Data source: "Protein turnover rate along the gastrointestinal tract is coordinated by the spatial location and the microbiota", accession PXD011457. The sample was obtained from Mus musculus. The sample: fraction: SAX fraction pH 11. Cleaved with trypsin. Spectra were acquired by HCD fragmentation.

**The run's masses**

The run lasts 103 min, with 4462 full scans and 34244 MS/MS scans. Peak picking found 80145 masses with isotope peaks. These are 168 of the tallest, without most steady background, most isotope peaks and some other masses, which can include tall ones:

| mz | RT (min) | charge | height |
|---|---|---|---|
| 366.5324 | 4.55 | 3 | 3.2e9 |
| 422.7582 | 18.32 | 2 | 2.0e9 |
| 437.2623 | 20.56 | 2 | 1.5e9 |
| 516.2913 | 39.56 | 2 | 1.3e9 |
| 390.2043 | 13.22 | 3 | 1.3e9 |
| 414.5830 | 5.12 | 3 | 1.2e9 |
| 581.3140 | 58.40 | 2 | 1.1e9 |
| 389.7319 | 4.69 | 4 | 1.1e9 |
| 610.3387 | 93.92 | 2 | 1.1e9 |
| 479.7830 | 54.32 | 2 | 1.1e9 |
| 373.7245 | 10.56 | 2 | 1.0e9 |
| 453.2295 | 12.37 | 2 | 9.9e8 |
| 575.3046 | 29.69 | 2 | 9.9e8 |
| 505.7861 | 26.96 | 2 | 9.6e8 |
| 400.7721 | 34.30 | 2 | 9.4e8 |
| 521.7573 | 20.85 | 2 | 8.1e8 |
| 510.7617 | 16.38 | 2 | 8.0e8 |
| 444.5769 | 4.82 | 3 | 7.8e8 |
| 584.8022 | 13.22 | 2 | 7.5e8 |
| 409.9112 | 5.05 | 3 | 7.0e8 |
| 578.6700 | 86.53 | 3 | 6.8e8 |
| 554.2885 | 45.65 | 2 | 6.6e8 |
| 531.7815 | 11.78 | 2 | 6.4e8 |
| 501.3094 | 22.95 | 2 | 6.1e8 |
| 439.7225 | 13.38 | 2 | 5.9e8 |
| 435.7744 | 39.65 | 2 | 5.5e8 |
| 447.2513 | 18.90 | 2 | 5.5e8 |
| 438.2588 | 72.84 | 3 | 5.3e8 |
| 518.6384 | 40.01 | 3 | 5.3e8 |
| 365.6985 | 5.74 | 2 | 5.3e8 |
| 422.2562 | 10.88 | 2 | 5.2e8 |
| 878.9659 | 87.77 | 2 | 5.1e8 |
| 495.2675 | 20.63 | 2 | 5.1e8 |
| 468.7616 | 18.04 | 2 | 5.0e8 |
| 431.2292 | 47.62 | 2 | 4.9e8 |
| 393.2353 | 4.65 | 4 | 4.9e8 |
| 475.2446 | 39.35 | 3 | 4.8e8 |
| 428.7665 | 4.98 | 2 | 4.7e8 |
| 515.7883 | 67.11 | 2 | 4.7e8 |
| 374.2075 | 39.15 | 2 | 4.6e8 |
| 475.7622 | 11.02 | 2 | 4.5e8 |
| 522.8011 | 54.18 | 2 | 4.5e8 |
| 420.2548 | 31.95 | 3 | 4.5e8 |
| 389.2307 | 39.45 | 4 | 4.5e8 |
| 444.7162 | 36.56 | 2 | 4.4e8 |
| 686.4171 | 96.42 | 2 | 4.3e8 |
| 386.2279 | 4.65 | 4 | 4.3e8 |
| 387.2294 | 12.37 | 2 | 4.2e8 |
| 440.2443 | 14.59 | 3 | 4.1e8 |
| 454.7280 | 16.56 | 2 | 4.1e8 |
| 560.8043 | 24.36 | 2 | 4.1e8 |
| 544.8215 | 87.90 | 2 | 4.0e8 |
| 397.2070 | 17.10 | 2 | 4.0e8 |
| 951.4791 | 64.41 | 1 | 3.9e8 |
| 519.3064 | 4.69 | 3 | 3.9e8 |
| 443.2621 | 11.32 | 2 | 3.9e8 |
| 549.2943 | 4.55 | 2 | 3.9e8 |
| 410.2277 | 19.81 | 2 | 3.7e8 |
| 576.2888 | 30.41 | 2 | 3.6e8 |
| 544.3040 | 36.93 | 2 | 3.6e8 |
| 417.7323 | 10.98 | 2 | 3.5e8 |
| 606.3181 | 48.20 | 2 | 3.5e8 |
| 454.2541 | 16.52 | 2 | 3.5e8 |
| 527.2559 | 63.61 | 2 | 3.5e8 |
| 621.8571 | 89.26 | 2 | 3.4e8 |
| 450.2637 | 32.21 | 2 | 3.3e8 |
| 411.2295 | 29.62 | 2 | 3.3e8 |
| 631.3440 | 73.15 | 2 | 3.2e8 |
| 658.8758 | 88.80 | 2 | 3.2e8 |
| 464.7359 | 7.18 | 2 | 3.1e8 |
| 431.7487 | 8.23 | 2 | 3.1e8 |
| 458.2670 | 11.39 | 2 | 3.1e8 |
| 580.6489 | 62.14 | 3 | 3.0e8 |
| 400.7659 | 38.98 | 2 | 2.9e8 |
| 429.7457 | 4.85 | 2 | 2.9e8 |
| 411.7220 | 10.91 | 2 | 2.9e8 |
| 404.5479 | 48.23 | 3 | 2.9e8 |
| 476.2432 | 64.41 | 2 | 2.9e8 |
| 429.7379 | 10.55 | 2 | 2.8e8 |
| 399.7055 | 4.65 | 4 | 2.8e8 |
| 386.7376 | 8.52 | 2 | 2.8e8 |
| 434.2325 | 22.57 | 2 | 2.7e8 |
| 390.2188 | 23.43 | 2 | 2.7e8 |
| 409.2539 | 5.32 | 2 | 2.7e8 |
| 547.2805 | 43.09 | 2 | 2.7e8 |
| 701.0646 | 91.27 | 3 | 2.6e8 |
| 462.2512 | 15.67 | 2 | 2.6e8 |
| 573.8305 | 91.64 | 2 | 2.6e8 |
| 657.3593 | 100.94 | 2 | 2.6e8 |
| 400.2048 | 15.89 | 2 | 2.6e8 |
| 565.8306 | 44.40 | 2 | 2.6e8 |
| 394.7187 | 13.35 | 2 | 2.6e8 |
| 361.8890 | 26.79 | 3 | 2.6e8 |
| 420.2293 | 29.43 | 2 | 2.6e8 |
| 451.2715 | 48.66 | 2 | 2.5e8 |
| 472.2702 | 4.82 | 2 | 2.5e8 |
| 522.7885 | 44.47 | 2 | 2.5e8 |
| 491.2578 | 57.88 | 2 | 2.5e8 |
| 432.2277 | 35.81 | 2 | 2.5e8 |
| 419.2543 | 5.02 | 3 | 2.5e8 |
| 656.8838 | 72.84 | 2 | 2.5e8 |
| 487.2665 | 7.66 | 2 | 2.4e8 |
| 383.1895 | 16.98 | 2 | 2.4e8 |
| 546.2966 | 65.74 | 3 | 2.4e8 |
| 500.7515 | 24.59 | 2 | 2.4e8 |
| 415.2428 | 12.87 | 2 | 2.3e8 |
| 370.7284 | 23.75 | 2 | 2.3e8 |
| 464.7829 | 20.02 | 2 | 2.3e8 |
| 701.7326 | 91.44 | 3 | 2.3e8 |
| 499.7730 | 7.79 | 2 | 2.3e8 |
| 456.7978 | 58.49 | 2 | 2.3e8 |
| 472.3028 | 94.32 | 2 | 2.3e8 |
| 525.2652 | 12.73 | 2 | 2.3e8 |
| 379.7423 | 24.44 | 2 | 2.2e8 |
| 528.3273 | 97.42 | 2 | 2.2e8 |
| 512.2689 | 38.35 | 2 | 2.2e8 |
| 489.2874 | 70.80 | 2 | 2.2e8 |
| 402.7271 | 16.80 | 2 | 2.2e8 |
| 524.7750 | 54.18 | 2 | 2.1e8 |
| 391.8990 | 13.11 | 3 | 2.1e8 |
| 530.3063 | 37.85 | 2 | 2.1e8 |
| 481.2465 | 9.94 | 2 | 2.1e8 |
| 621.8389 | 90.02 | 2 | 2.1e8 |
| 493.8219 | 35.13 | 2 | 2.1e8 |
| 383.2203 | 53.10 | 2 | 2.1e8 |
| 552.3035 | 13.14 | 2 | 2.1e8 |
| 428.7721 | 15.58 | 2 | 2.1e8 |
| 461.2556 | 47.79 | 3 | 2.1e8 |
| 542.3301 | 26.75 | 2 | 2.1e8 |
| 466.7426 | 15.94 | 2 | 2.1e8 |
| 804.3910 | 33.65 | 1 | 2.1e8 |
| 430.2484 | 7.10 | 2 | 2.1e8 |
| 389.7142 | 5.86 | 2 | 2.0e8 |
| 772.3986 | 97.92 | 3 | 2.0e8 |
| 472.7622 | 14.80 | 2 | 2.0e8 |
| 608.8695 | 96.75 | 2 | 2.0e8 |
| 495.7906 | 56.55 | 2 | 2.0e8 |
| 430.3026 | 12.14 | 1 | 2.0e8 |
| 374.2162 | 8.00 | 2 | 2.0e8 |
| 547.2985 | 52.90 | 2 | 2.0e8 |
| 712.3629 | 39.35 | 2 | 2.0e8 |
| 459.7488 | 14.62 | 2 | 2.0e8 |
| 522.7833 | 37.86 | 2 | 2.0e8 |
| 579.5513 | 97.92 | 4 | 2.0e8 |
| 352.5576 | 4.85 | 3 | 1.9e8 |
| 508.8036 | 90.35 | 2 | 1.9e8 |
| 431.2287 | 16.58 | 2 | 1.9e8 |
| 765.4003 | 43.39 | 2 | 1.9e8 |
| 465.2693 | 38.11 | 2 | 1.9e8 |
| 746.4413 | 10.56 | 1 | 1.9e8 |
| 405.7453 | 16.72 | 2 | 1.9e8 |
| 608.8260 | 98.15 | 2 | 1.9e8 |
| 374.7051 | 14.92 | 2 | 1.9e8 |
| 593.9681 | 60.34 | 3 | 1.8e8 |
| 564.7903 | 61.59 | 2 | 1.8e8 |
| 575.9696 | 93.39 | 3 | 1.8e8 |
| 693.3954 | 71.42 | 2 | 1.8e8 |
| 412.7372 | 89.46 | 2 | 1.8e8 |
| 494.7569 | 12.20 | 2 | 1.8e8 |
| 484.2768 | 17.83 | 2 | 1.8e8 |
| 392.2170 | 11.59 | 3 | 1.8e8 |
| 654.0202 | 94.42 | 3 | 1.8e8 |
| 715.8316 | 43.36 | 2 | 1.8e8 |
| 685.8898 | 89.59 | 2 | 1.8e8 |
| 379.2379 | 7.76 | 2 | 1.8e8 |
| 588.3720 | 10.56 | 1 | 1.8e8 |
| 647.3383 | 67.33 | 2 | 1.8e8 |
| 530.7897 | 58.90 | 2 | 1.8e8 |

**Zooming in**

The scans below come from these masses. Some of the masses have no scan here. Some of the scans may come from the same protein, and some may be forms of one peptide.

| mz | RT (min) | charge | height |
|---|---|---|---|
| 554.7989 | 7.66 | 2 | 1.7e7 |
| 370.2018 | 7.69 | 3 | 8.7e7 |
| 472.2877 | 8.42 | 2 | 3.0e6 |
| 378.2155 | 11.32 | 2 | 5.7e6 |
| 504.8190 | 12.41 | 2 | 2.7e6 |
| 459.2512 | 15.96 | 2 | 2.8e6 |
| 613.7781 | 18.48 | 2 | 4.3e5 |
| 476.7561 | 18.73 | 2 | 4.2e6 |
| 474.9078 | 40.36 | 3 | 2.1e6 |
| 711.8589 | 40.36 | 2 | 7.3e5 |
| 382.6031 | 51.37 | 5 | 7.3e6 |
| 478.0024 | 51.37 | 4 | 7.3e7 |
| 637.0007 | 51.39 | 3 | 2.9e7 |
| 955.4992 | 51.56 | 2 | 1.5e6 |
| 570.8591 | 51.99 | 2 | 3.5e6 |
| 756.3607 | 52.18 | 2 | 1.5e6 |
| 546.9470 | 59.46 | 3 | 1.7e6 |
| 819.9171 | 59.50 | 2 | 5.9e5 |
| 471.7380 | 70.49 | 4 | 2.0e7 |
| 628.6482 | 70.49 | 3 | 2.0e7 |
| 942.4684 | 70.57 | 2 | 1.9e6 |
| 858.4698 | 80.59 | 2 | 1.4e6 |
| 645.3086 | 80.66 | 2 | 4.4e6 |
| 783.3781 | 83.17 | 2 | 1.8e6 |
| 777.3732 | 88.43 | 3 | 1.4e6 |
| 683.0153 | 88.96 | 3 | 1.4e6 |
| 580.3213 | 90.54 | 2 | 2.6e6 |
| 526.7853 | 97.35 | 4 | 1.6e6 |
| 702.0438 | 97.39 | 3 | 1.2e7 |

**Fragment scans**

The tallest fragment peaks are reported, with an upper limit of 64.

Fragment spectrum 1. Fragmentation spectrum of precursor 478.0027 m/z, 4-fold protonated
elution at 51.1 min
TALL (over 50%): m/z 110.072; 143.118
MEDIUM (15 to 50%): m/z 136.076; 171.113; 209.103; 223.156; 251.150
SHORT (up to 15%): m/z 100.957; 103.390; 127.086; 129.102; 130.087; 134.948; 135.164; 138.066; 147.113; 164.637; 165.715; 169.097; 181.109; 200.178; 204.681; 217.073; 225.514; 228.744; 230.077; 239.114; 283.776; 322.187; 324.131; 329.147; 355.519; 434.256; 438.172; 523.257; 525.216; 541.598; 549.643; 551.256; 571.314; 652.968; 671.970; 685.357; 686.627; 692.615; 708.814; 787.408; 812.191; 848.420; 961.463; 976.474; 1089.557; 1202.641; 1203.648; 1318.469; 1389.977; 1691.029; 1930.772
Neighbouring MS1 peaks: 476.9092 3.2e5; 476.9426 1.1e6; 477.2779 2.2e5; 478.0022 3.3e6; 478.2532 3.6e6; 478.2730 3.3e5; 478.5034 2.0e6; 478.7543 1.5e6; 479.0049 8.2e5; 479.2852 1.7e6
Interpreted peaks: 110.07 Imm-H | 129.10 y1-H2O | 130.09 y1-NH3 | 136.08 Imm-Y | 143.12 a2 | 147.11 y1 | 171.11 b2 | 181.11 int(AH-CO) | 209.10 int(AH) | 223.16 int(HL-CO) | 230.08 int(ND) | 251.15 int(HL) | 322.19 int(AHL) | 324.13 int(DAH) | 329.15 int(VND) | 434.26 y3 | 438.17 int(NDAH) | 571.31 y4 | 685.36 y5 | 848.42 y6 | 976.47 y7 | 1089.56 y8 | 1202.64 y9 | 1203.65 y9 13C
Peptide: VAVNDAHLLQYNHRMK (99%)
Source protein: Galectin-3 (Lgals3, P16110)

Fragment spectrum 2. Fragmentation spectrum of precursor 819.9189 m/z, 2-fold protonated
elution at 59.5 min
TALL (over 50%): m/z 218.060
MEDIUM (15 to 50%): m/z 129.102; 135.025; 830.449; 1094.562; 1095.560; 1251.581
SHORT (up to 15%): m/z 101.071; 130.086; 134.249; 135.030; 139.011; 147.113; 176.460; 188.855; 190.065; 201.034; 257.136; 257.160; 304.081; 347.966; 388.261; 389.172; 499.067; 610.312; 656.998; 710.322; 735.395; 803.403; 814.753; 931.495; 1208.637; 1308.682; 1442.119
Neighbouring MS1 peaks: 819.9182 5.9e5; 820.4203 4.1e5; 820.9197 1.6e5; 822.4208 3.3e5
Interpreted peaks: 101.07 Imm-Q | 129.10 y1-H2O | 130.09 y1-NH3 | 147.11 y1 | 190.07 a2 | 218.06 b2 | 257.16 y2-H2O | 830.45 y8 | 931.50 y9 | 1094.56 y10 | 1095.56 y10 13C | 1251.58 b12 | 1308.68 y12
Peptide: GC(cam)LTLYTGRGGDLQK (99%)
Source protein: SOSS complex subunit B1 (Nabp2, Q8R2Y9)

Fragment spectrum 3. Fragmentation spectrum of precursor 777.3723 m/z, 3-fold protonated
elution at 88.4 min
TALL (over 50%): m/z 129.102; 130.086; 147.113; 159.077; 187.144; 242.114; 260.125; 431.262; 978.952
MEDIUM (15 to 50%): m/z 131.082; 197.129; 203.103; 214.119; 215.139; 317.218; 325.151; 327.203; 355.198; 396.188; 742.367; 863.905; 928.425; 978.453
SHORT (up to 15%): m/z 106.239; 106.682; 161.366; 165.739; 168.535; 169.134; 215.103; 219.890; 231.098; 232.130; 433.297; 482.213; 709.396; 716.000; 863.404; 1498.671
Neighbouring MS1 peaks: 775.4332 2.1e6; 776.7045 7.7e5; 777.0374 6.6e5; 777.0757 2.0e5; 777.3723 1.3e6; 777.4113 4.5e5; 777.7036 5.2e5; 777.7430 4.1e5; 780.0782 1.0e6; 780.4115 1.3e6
Interpreted peaks: 129.10 y1-H2O | 130.09 y1-NH3 | 131.08 a2 | 147.11 y1 | 159.08 b2 | 187.14 int(TL-CO) | 197.13 int(TL-H2O) | 203.10 int(TE-CO) | 215.14 int(TL) | 231.10 int(TE) | 232.13 a3 | 242.11 b3-H2O | 260.13 b3 | 317.22 y3 | 355.20 b4-H2O | 431.26 y4 | 863.40 y14(2+) | 863.91 y14(2+) 13C | 978.45 y16(2+) | 978.95 y16(2+) 13C
Peptide: TGTLTENEMQFREC(cam)SINGLK picked at isotope +2 (85%)
Source protein: Phospholipid-transporting ATPase IF (Atp11b, Q6DFW5)

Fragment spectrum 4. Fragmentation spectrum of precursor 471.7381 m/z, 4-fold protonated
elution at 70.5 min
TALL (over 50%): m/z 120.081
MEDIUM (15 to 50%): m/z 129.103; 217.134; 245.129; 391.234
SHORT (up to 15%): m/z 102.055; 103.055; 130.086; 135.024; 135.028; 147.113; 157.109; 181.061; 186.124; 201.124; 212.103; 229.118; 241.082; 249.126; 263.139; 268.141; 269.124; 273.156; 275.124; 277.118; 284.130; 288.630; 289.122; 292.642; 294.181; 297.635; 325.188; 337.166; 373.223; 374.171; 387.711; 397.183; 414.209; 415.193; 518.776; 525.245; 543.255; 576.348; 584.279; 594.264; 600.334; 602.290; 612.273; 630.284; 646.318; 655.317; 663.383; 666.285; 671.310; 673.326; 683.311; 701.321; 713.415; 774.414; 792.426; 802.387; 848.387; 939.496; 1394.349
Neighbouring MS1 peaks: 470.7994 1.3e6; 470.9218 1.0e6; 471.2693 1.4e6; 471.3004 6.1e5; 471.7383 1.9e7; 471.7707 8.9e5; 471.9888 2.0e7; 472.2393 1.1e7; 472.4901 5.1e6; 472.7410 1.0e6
Interpreted peaks: 102.06 a1 | 120.08 Imm-F | 129.10 y1-H2O | 130.09 y1-NH3 | 147.11 y1 | 186.12 int(GK) | 217.13 int(FP-CO) | 241.08 b2-H2O | 245.13 int(FP) | 249.13 int(FE-CO) | 273.16 int(SGK) | 277.12 int(FE) | 294.18 y2 | 373.22 y3-H2O | 374.17 int(PFE) | 387.71 y7-H2O(2+) | 391.23 y3 | 397.18 b3-H2O | 414.21 int(ERQ) | 415.19 b3 | 518.78 y9(2+) | 525.25 b4-H2O | 543.26 b4 | 576.35 y5 | 602.29 a5 | 612.27 b5-H2O | 630.28 b5 | 646.32 int(PFESGK) | 663.38 y6 | 673.33 a6 | 683.31 b12(2+) | 701.32 b6 | 774.41 y7-H2O | 792.43 y7 | 848.39 b7 | 939.50 y8
Peptide: EERQSAFPFESGKPFK (99%)
Source protein: Galectin-3 (Lgals3, P16110)

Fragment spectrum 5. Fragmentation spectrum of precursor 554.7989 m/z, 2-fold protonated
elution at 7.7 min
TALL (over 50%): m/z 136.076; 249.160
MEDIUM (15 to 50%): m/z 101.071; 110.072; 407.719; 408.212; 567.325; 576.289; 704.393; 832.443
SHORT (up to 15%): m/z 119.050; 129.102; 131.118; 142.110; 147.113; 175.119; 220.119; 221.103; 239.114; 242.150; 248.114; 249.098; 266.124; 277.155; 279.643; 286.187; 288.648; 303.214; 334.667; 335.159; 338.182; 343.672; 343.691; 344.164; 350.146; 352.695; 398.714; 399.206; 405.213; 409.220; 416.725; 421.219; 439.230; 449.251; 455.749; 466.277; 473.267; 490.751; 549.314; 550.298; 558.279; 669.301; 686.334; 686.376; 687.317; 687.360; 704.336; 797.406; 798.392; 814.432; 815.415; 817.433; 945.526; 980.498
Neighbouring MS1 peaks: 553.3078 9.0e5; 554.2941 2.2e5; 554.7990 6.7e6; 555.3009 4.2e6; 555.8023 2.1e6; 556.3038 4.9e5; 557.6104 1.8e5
Interpreted peaks: 101.07 Imm-Q | 110.07 Imm-H | 129.10 y1-H2O | 136.08 Imm-Y | 147.11 y1 | 221.10 int(HT-H2O) | 239.11 int(HT) | 242.15 int(IQ) | 249.16 a2 | 266.12 int(QH) | 277.16 b2 | 286.19 y2-NH3 | 303.21 y2 | 343.69 y5-H2O(2+) | 352.70 y5(2+) | 405.21 b3 | 407.72 y6-H2O(2+) | 408.21 y6-NH3(2+) | 416.73 y6(2+) | 421.22 int(TYR) | 449.25 y3-NH3 | 466.28 y3 | 473.27 y7(2+) | 549.31 y4-H2O | 550.30 y4-NH3 | 558.28 int(HTYR) | 567.33 y4 | 686.38 y5-H2O | 687.36 y5-NH3 | 814.43 y6-H2O | 815.42 y6-NH3 | 832.44 y6 | 945.53 y7
Peptide: YIQHTYRK (99%)
Source protein: Rho GDP-dissociation inhibitor 1 (Arhgdia, Q99PT1)

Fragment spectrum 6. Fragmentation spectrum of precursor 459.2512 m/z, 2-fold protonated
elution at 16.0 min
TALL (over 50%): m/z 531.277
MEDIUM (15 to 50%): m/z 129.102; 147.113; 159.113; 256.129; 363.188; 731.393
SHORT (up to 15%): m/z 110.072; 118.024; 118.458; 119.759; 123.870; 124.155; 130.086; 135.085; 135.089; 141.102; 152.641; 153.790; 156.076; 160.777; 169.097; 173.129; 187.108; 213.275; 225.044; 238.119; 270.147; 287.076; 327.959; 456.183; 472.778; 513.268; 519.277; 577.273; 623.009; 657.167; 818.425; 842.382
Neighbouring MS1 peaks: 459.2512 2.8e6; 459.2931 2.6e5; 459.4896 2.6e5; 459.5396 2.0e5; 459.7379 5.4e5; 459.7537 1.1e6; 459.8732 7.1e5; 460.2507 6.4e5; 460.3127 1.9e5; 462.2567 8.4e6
Interpreted peaks: 129.10 y1-H2O | 130.09 y1-NH3 | 147.11 y1 | 159.11 a2 | 169.10 b2-H2O | 187.11 b2 | 256.13 b3-H2O | 363.19 y3 | 513.27 y5-H2O | 531.28 y5 | 731.39 y7 | 818.43 y8
Peptide: VSSLPASEK (99%)
Source protein: A-kinase anchor protein 9 (Akap9, Q70FJ1)

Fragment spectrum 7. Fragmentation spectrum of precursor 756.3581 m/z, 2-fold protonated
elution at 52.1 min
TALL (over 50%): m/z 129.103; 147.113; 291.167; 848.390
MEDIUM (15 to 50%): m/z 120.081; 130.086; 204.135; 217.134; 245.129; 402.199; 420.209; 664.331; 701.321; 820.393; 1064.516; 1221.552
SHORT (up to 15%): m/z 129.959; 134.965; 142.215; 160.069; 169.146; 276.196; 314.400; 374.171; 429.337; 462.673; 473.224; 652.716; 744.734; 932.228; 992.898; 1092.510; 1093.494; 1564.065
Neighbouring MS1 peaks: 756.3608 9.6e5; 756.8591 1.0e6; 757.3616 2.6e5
Compared with scan 4, this peptide measures about 372.22 Da lighter. Shared peaks include scan 4's b6, b7 and y1. Shifted by that mass: scan 4's y6 to 291.17 (y3 here), y7 to 420.21 (y4 here).
Interpreted peaks: 120.08 Imm-F | 129.10 y1-H2O | 130.09 y1-NH3 | 147.11 y1 | 204.14 y2 | 217.13 int(FP-CO) | 245.13 int(FP) | 291.17 y3 | 374.17 int(PFE) | 402.20 y4-H2O | 420.21 y4 | 473.22 b8(2+) | 664.33 y6 | 701.32 b6 | 820.39 a7 | 848.39 b7 | 1064.52 a9 | 1092.51 b9 | 1221.55 b10
Peptide: EERQSAFPFESGK (99%)
Source protein: Galectin-3 (Lgals3, P16110)

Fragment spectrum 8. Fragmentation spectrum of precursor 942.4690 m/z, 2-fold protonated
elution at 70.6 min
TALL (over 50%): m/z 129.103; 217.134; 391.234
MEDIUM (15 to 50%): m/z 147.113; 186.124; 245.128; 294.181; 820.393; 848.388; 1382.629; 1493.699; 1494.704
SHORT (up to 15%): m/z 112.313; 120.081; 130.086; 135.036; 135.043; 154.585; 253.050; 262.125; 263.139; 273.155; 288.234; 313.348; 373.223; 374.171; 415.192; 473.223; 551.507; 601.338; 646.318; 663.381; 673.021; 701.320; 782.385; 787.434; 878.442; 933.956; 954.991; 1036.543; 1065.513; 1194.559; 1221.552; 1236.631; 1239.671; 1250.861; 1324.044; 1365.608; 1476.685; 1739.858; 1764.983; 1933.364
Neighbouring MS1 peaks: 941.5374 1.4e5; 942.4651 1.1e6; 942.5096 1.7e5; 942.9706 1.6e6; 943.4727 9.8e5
The same neutral mass as scan 4, at another charge and at about the same time. The peaks in common include scan 4's b3, b6, b7, y1, y2, y3 and y6.
Interpreted peaks: 120.08 Imm-F | 129.10 y1-H2O | 130.09 y1-NH3 | 147.11 y1 | 186.12 int(GK) | 217.13 int(FP-CO) | 245.13 int(FP) | 273.16 int(SGK) | 294.18 y2 | 373.22 y3-H2O | 374.17 int(PFE) | 391.23 y3 | 415.19 b3 | 473.22 b8(2+) | 646.32 int(PFESGK) | 663.38 y6 | 701.32 b6 | 820.39 a7 | 848.39 b7 | 933.96 precursor-NH3(2+) | 1036.54 y9 | 1221.55 b10 | 1236.63 y11-H2O | 1365.61 b12 | 1476.69 b13-NH3 | 1493.70 b13 | 1494.70 b13 13C
Peptide: EERQSAFPFESGKPFK (99%)
Source protein: Galectin-3 (Lgals3, P16110)

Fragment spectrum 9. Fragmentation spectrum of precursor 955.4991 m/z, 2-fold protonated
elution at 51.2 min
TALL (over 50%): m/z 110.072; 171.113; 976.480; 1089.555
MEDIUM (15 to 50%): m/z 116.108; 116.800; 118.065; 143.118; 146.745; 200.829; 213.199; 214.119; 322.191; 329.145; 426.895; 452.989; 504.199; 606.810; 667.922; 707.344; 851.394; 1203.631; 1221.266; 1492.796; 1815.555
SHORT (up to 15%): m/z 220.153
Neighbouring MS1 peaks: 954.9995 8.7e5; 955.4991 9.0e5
Interpreted peaks: 110.07 Imm-H | 143.12 a2 | 171.11 b2 | 214.12 int(VN) | 329.15 int(VND) | 707.34 b7 | 976.48 y7 | 1089.56 y8
Peptide: VAVNDAHLLQYNHRMK picked at isotope +1 (85%)
Source protein: Galectin-3 (Lgals3, P16110)

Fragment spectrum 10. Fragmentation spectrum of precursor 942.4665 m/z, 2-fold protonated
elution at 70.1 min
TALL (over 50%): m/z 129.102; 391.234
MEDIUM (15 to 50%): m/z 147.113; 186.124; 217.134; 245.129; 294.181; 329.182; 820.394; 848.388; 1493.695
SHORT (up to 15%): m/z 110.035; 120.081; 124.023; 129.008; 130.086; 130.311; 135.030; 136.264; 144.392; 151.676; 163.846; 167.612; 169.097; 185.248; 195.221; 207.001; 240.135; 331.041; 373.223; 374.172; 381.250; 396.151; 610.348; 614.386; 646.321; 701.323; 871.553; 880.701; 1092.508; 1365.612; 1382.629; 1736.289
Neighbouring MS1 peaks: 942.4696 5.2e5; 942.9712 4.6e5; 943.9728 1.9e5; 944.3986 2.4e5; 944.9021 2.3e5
Same neutral mass as scan 4, at another charge and at about the same time. Recurring here: that scan's b6, b7, y1, y2 and y3.
Interpreted peaks: 120.08 Imm-F | 129.10 y1-H2O | 130.09 y1-NH3 | 147.11 y1 | 294.18 y2 | 373.22 y3-H2O | 374.17 int(PFE) | 391.23 y3 | 646.32 int(PFESGK) | 701.32 b6 | 820.39 a7 | 848.39 b7 | 1092.51 b9 | 1365.61 b12 | 1493.70 b13
Peptide: EERQSAFPFESGKPFK (90%)
Source protein: Galectin-3 (Lgals3, P16110)

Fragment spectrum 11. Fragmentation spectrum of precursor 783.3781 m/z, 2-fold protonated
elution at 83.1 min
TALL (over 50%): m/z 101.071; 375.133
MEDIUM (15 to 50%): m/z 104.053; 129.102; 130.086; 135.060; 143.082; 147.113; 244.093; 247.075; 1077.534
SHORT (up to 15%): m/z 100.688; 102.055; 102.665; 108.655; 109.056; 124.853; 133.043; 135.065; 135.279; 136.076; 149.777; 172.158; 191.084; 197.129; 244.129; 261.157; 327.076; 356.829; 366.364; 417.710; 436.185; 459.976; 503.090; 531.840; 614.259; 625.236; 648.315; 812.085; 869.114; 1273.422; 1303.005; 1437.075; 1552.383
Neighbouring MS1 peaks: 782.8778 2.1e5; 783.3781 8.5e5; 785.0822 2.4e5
Interpreted peaks: 101.07 Imm-Q | 104.05 Imm-M | 129.10 y1-H2O | 130.09 y1-NH3 | 133.04 Imm-C(cam) | 147.11 y1 | 244.13 y2-NH3 | 247.08 b2 | 261.16 y2 | 375.13 b3 | 648.32 y5 | 1077.53 y9
Peptide: MDQITQSLC(cam)NLNK picked at isotope +1 (99%)
Source protein: A-kinase anchor protein 9 (Akap9, Q70FJ1)

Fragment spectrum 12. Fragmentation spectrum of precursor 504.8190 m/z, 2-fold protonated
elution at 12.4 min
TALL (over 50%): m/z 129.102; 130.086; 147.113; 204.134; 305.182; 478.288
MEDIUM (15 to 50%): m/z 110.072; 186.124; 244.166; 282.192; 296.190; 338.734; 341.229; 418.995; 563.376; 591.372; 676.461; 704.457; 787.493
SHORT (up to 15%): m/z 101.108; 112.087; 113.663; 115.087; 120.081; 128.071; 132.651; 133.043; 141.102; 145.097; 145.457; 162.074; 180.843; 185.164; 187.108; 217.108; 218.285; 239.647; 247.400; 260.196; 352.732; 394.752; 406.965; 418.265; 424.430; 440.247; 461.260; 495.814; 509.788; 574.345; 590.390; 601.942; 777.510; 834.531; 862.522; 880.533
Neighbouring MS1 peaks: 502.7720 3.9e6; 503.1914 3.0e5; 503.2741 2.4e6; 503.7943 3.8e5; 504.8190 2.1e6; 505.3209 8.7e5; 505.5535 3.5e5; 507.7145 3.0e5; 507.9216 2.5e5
Interpreted peaks: 101.11 Imm-K | 110.07 Imm-H | 112.09 Imm-R-NH3 | 129.10 y1-H2O | 130.09 y1-NH3 | 147.11 y1 | 186.12 y2-H2O | 187.11 y2-NH3 | 204.13 y2 | 239.65 b4(2+) | 296.19 b5(2+) | 305.18 y3 | 341.23 b3 | 352.73 b6(2+) | 418.27 y4 | 461.26 b4-NH3 | 478.29 b4 | 495.81 precursor-H2O(2+) | 563.38 a5 | 574.35 b5-NH3 | 591.37 b5 | 676.46 a6 | 704.46 b6 | 787.49 b7-H2O | 834.53 a8 | 862.52 b8
Peptide: LARHILTGK (99%)
Source protein: Serine/threonine-protein kinase MARK2 (Mark2, Q05512)

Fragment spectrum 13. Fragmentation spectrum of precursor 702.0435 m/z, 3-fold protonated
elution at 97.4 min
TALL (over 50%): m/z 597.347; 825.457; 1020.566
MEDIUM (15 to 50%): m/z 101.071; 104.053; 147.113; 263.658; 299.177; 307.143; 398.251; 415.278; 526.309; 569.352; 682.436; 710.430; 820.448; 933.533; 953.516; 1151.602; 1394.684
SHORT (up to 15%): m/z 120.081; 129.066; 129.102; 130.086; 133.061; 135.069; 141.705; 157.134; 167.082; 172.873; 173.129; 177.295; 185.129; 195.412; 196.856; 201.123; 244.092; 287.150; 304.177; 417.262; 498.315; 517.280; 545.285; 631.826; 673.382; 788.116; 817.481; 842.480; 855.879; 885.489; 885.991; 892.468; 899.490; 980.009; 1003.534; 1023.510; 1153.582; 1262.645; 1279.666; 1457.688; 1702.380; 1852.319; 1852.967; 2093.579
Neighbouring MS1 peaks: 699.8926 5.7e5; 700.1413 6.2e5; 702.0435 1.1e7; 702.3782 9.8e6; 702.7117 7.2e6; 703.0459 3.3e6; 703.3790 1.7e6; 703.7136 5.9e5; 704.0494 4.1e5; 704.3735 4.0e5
Interpreted peaks: 101.07 Imm-Q | 104.05 Imm-M | 120.08 Imm-F | 129.07 int(GA) | 129.10 y1-H2O | 130.09 y1-NH3 | 147.11 y1 | 157.13 int(AL-CO) | 173.13 int(SL-CO) | 185.13 int(AL) | 201.12 int(SL) | 244.09 int(DQ) | 263.66 b5(2+) | 299.18 b6(2+) | 304.18 int(FR) | 307.14 y2 | 398.25 b4 | 417.26 int(LFR) | 498.32 a5 | 517.28 y4 | 526.31 b5 | 569.35 a6 | 597.35 b6 | 631.83 y10-NH3(2+) | 673.38 y5 | 682.44 a7 | 710.43 b7 | 820.45 y6 | 825.46 b8 | 899.49 b16(2+) | 933.53 y7 | 953.52 b9 | 1003.53 y8-NH3 | 1020.57 y8 | 1151.60 y9 | 1153.58 b11-H2O | 1262.65 y10-NH3 | 1279.67 y10 | 1394.68 y11
Peptide: RGALQAIDQMSLFRPLC(cam)K (99%)
Source protein: 2-hydroxyacyl-CoA lyase 2 (Ilvbl, Q8BU33)

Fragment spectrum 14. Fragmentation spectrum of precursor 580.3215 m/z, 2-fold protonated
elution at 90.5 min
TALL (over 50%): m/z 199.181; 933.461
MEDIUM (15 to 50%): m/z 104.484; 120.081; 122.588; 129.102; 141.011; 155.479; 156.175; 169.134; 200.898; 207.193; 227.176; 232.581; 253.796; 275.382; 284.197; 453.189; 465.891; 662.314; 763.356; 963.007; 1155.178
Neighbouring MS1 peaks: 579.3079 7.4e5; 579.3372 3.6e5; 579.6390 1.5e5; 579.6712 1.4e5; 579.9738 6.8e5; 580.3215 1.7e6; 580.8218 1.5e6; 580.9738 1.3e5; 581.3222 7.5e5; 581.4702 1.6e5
Interpreted peaks: 199.18 a2 | 227.18 b2 | 284.20 b3 | 662.31 y5 | 763.36 y6 | 933.46 y8
Peptide: LLGITPVC(cam)RM (90%)
Source protein: Probable arginine--tRNA ligase, mitochondrial (Rars2, Q3U186)

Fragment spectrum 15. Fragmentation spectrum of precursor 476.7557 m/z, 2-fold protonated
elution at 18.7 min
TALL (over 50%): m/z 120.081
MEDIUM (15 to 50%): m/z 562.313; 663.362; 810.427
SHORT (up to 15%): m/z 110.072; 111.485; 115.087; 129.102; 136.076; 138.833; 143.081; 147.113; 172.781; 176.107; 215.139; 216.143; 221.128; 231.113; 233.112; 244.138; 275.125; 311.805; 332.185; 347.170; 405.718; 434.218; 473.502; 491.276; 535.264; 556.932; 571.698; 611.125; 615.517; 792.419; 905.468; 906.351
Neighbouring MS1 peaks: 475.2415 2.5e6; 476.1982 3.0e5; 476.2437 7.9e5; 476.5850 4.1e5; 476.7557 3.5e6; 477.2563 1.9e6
Interpreted peaks: 115.09 a2 | 120.08 Imm-F | 129.10 y1-H2O | 143.08 b2 | 147.11 y1 | 332.19 y6(2+) | 405.72 y7(2+) | 491.28 y4 | 562.31 y5 | 663.36 y6 | 792.42 y7-H2O | 810.43 y7
Peptide: AAFTAGRMK (99%)
Source protein: Enolase-phosphatase E1 (Enoph1, Q8BGB7)

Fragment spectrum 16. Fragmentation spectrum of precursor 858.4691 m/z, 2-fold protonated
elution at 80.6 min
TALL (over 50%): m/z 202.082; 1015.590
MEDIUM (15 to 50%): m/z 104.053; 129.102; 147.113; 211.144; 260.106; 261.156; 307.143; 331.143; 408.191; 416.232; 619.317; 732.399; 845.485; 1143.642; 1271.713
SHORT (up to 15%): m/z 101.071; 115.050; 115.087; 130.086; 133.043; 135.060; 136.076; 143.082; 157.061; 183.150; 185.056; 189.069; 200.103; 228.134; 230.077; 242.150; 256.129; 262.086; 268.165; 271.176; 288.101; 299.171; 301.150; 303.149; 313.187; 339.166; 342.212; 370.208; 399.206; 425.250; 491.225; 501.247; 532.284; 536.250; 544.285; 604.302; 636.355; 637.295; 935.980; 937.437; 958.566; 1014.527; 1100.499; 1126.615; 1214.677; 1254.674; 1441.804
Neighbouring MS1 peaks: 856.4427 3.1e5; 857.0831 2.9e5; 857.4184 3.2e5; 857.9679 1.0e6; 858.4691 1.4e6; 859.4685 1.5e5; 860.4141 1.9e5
Interpreted peaks: 101.07 Imm-Q | 104.05 Imm-M | 115.09 a2 | 129.10 y1-H2O | 130.09 y1-NH3 | 143.08 b2 | 147.11 y1 | 189.07 int(MG) | 200.10 int(AQ) | 202.08 int(DN-CO) | 228.13 int(GLG) | 230.08 int(DN) | 242.15 int(LGA) | 260.11 int(AMG) | 261.16 y2 | 299.17 int(QGL) | 303.15 a4 | 331.14 b4 | 370.21 int(LGAQ) | 501.25 b6 | 532.28 y4 | 619.32 y5 | 636.36 y12(2+) | 732.40 y6 | 845.49 y7 | 958.57 y8 | 1015.59 y9 | 1126.62 y10-NH3 | 1143.64 y10 | 1214.68 y11 | 1254.67 y12-NH3 | 1271.71 y12 | 1441.80 y14
Peptide: AAMGLGAQGLILSRDNK picked at isotope +1 (99%)
Source protein: 2-hydroxyacyl-CoA lyase 2 (Ilvbl, Q8BU33)

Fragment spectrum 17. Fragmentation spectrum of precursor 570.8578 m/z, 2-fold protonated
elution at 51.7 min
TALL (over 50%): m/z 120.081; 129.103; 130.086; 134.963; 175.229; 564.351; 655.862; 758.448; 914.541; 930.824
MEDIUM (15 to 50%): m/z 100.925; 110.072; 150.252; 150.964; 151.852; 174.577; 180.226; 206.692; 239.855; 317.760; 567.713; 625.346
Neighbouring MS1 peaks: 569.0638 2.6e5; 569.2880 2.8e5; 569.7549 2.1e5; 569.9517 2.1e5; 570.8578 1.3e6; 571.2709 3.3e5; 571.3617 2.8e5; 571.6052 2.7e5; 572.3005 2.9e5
Interpreted peaks: none
Peptide: unknown

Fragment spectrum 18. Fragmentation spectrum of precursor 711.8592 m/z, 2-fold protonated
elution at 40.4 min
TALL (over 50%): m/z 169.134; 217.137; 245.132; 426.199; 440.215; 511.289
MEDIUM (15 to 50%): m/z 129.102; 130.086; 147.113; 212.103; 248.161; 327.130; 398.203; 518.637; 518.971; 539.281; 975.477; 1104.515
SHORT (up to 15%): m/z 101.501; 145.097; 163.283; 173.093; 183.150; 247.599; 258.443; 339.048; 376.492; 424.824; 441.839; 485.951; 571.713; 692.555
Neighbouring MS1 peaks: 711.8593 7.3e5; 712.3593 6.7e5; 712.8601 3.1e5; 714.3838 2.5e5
Interpreted peaks: 129.10 y1-H2O | 130.09 y1-NH3 | 147.11 y1 | 217.14 a2 | 245.13 b2 | 248.16 y2 | 975.48 b8 | 1104.52 b9
Peptide: LMLMSRNEEATK (85%)
Source protein: RNA-binding protein FXR1 (Fxr1, Q61584)

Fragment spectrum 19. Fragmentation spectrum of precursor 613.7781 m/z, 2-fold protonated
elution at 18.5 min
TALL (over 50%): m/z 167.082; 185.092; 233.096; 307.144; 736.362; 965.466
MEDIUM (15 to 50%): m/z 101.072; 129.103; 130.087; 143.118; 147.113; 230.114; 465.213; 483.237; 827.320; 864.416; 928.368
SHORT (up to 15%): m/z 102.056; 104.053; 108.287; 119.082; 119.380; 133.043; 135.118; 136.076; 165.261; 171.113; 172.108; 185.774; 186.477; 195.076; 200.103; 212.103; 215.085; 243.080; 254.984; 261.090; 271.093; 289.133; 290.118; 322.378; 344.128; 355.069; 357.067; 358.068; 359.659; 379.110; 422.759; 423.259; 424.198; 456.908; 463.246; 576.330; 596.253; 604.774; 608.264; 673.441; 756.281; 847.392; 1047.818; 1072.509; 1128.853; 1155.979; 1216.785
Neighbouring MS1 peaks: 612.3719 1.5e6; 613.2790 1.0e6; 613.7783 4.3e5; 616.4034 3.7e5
Interpreted peaks: 101.07 Imm-Q | 102.06 a1 | 104.05 Imm-M | 129.10 y1-H2O | 130.09 y1-NH3 | 133.04 Imm-C(cam) | 147.11 y1 | 212.10 int(TQ-H2O) | 230.11 int(TQ) | 233.10 a2 | 243.08 b2-H2O | 261.09 b2 | 289.13 y2-H2O | 290.12 y2-NH3 | 307.14 y2 | 344.13 b3-H2O | 424.20 y6-NH3(2+) | 463.25 y3 | 483.24 y7(2+) | 576.33 y4 | 736.36 y5 | 847.39 y6-NH3 | 864.42 y6 | 965.47 y7
Peptide: EMTQC(cam)LRC(cam)K picked at isotope +1 (99%)
Source protein: A-kinase anchor protein 9 (Akap9, Q70FJ1)

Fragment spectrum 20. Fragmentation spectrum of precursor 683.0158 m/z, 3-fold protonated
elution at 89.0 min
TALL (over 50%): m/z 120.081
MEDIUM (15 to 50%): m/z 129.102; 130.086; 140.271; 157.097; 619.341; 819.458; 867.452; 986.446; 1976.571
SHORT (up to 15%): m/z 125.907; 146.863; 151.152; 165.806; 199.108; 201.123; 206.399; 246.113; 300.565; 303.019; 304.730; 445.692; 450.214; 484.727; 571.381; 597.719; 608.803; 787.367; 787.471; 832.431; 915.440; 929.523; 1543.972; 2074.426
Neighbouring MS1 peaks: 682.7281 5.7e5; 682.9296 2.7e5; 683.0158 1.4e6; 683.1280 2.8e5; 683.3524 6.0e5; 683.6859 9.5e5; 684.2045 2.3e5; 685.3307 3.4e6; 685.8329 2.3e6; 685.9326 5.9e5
Interpreted peaks: 129.10 y1-H2O | 130.09 y1-NH3 | 157.10 a2 | 201.12 y2-NH3 | 484.73 b9-H2O(2+) | 619.34 y7 | 819.46 y9 | 867.45 y17(2+) | 915.44 b18(2+) | 986.45 b9
Peptide: SPEASRTQEIESLASSVGAK (90%)
Source protein: A-kinase anchor protein 9 (Akap9, Q70FJ1)

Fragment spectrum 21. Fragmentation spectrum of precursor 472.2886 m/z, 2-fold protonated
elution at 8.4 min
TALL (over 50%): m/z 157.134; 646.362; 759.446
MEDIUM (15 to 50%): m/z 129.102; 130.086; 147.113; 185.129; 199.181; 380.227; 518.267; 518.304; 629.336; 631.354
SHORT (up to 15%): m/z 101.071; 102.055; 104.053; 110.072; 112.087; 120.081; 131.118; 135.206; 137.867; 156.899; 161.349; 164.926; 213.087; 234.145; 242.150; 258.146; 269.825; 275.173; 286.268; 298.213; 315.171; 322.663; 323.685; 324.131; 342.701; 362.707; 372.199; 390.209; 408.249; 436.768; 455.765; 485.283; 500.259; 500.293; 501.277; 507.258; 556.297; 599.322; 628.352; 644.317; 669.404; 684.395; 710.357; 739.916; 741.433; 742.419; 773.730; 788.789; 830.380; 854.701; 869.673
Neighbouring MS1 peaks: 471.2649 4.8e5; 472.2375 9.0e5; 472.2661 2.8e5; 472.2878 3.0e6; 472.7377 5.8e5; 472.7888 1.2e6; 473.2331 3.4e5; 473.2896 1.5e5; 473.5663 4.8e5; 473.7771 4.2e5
Interpreted peaks: 101.07 Imm-Q | 112.09 Imm-R-NH3 | 129.10 y1-H2O | 130.09 y1-NH3 | 147.11 y1 | 157.13 a2 | 185.13 b2 | 242.15 int(IQ) | 258.15 y2-NH3 | 275.17 y2 | 298.21 b3 | 315.17 y5-NH3(2+) | 323.69 y5(2+) | 372.20 int(QSR) | 380.23 y6(2+) | 436.77 y7(2+) | 485.28 int(IQSR) | 500.26 int(QSRQ) | 500.29 y4-H2O | 501.28 y4-NH3 | 518.30 y4 | 628.35 y5-H2O | 629.34 y5-NH3 | 646.36 y5 | 669.40 b6 | 741.43 y6-H2O | 742.42 y6-NH3 | 759.45 y6
Peptide: ALIQSRQK (99%)
Source protein: DnaJ homolog subfamily C member 9 (Dnajc9, Q91WN1)

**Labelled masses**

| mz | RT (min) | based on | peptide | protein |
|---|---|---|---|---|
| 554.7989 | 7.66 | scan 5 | YIQHTYRK | Arhgdia |
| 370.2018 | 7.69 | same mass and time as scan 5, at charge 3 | YIQHTYRK | Arhgdia |
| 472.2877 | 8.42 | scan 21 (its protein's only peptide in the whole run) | ALIQSRQK | Dnajc9 (rests on one peptide) |
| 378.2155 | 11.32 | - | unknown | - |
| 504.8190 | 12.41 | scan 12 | LARHILTGK | Mark2 |
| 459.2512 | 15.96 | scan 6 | VSSLPASEK | Akap9 |
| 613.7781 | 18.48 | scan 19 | EMTQC(cam)LRC(cam)K picked at isotope +1 | Akap9 |
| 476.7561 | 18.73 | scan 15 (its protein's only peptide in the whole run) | AAFTAGRMK | Enoph1 (rests on one peptide) |
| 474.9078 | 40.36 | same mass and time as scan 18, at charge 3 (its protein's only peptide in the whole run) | LMLMSRNEEATK | Fxr1 (rests on one peptide) |
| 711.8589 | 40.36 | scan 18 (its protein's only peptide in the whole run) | LMLMSRNEEATK | Fxr1 (rests on one peptide) |
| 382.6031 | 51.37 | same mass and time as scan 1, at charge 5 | VAVNDAHLLQYNHRMK | Lgals3 |
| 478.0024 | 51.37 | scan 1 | VAVNDAHLLQYNHRMK | Lgals3 |
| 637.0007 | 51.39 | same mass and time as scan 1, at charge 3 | VAVNDAHLLQYNHRMK | Lgals3 |
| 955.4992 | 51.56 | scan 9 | VAVNDAHLLQYNHRMK picked at isotope +1 | Lgals3 |
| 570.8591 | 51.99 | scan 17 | unknown | - |
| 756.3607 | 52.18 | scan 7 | EERQSAFPFESGK | Lgals3 |
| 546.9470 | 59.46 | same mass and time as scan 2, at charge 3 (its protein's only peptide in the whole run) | GC(cam)LTLYTGRGGDLQK | Nabp2 (rests on one peptide) |
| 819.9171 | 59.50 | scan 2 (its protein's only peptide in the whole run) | GC(cam)LTLYTGRGGDLQK | Nabp2 (rests on one peptide) |
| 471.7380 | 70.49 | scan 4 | EERQSAFPFESGKPFK | Lgals3 |
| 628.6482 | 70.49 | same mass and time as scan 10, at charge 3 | EERQSAFPFESGKPFK | Lgals3 |
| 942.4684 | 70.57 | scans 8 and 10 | EERQSAFPFESGKPFK | Lgals3 |
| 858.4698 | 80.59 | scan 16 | AAMGLGAQGLILSRDNK picked at isotope +1 | Ilvbl |
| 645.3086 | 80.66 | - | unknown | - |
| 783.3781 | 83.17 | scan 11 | MDQITQSLC(cam)NLNK picked at isotope +1 | Akap9 |
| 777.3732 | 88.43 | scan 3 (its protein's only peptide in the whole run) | TGTLTENEMQFREC(cam)SINGLK picked at isotope +2 | Atp11b (rests on one peptide) |
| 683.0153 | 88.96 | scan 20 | SPEASRTQEIESLASSVGAK | Akap9 |
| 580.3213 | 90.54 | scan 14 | LLGITPVC(cam)RM | Rars2 |
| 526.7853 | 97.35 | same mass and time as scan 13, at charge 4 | RGALQAIDQMSLFRPLC(cam)K | Ilvbl |
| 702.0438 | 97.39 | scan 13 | RGALQAIDQMSLFRPLC(cam)K | Ilvbl |

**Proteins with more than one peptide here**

- Scans 1, 4, 7, 8, 9 and 10: 3 peptides of Galectin-3 (Lgals3, P16110). These scans cover residues 198-213 and 225-240 of its 264 residues.
- Scans 6, 11, 19 and 20: 4 peptides of A-kinase anchor protein 9 (Akap9, Q70FJ1). These scans cover residues 1286-1294, 2382-2394, 2448-2467 and 2777-2785 of its 3797 residues.
- Scans 13 and 16: 2 peptides of 2-hydroxyacyl-CoA lyase 2 (Ilvbl, Q8BU33). These scans cover residues 157-174 and 578-594 of its 632 residues.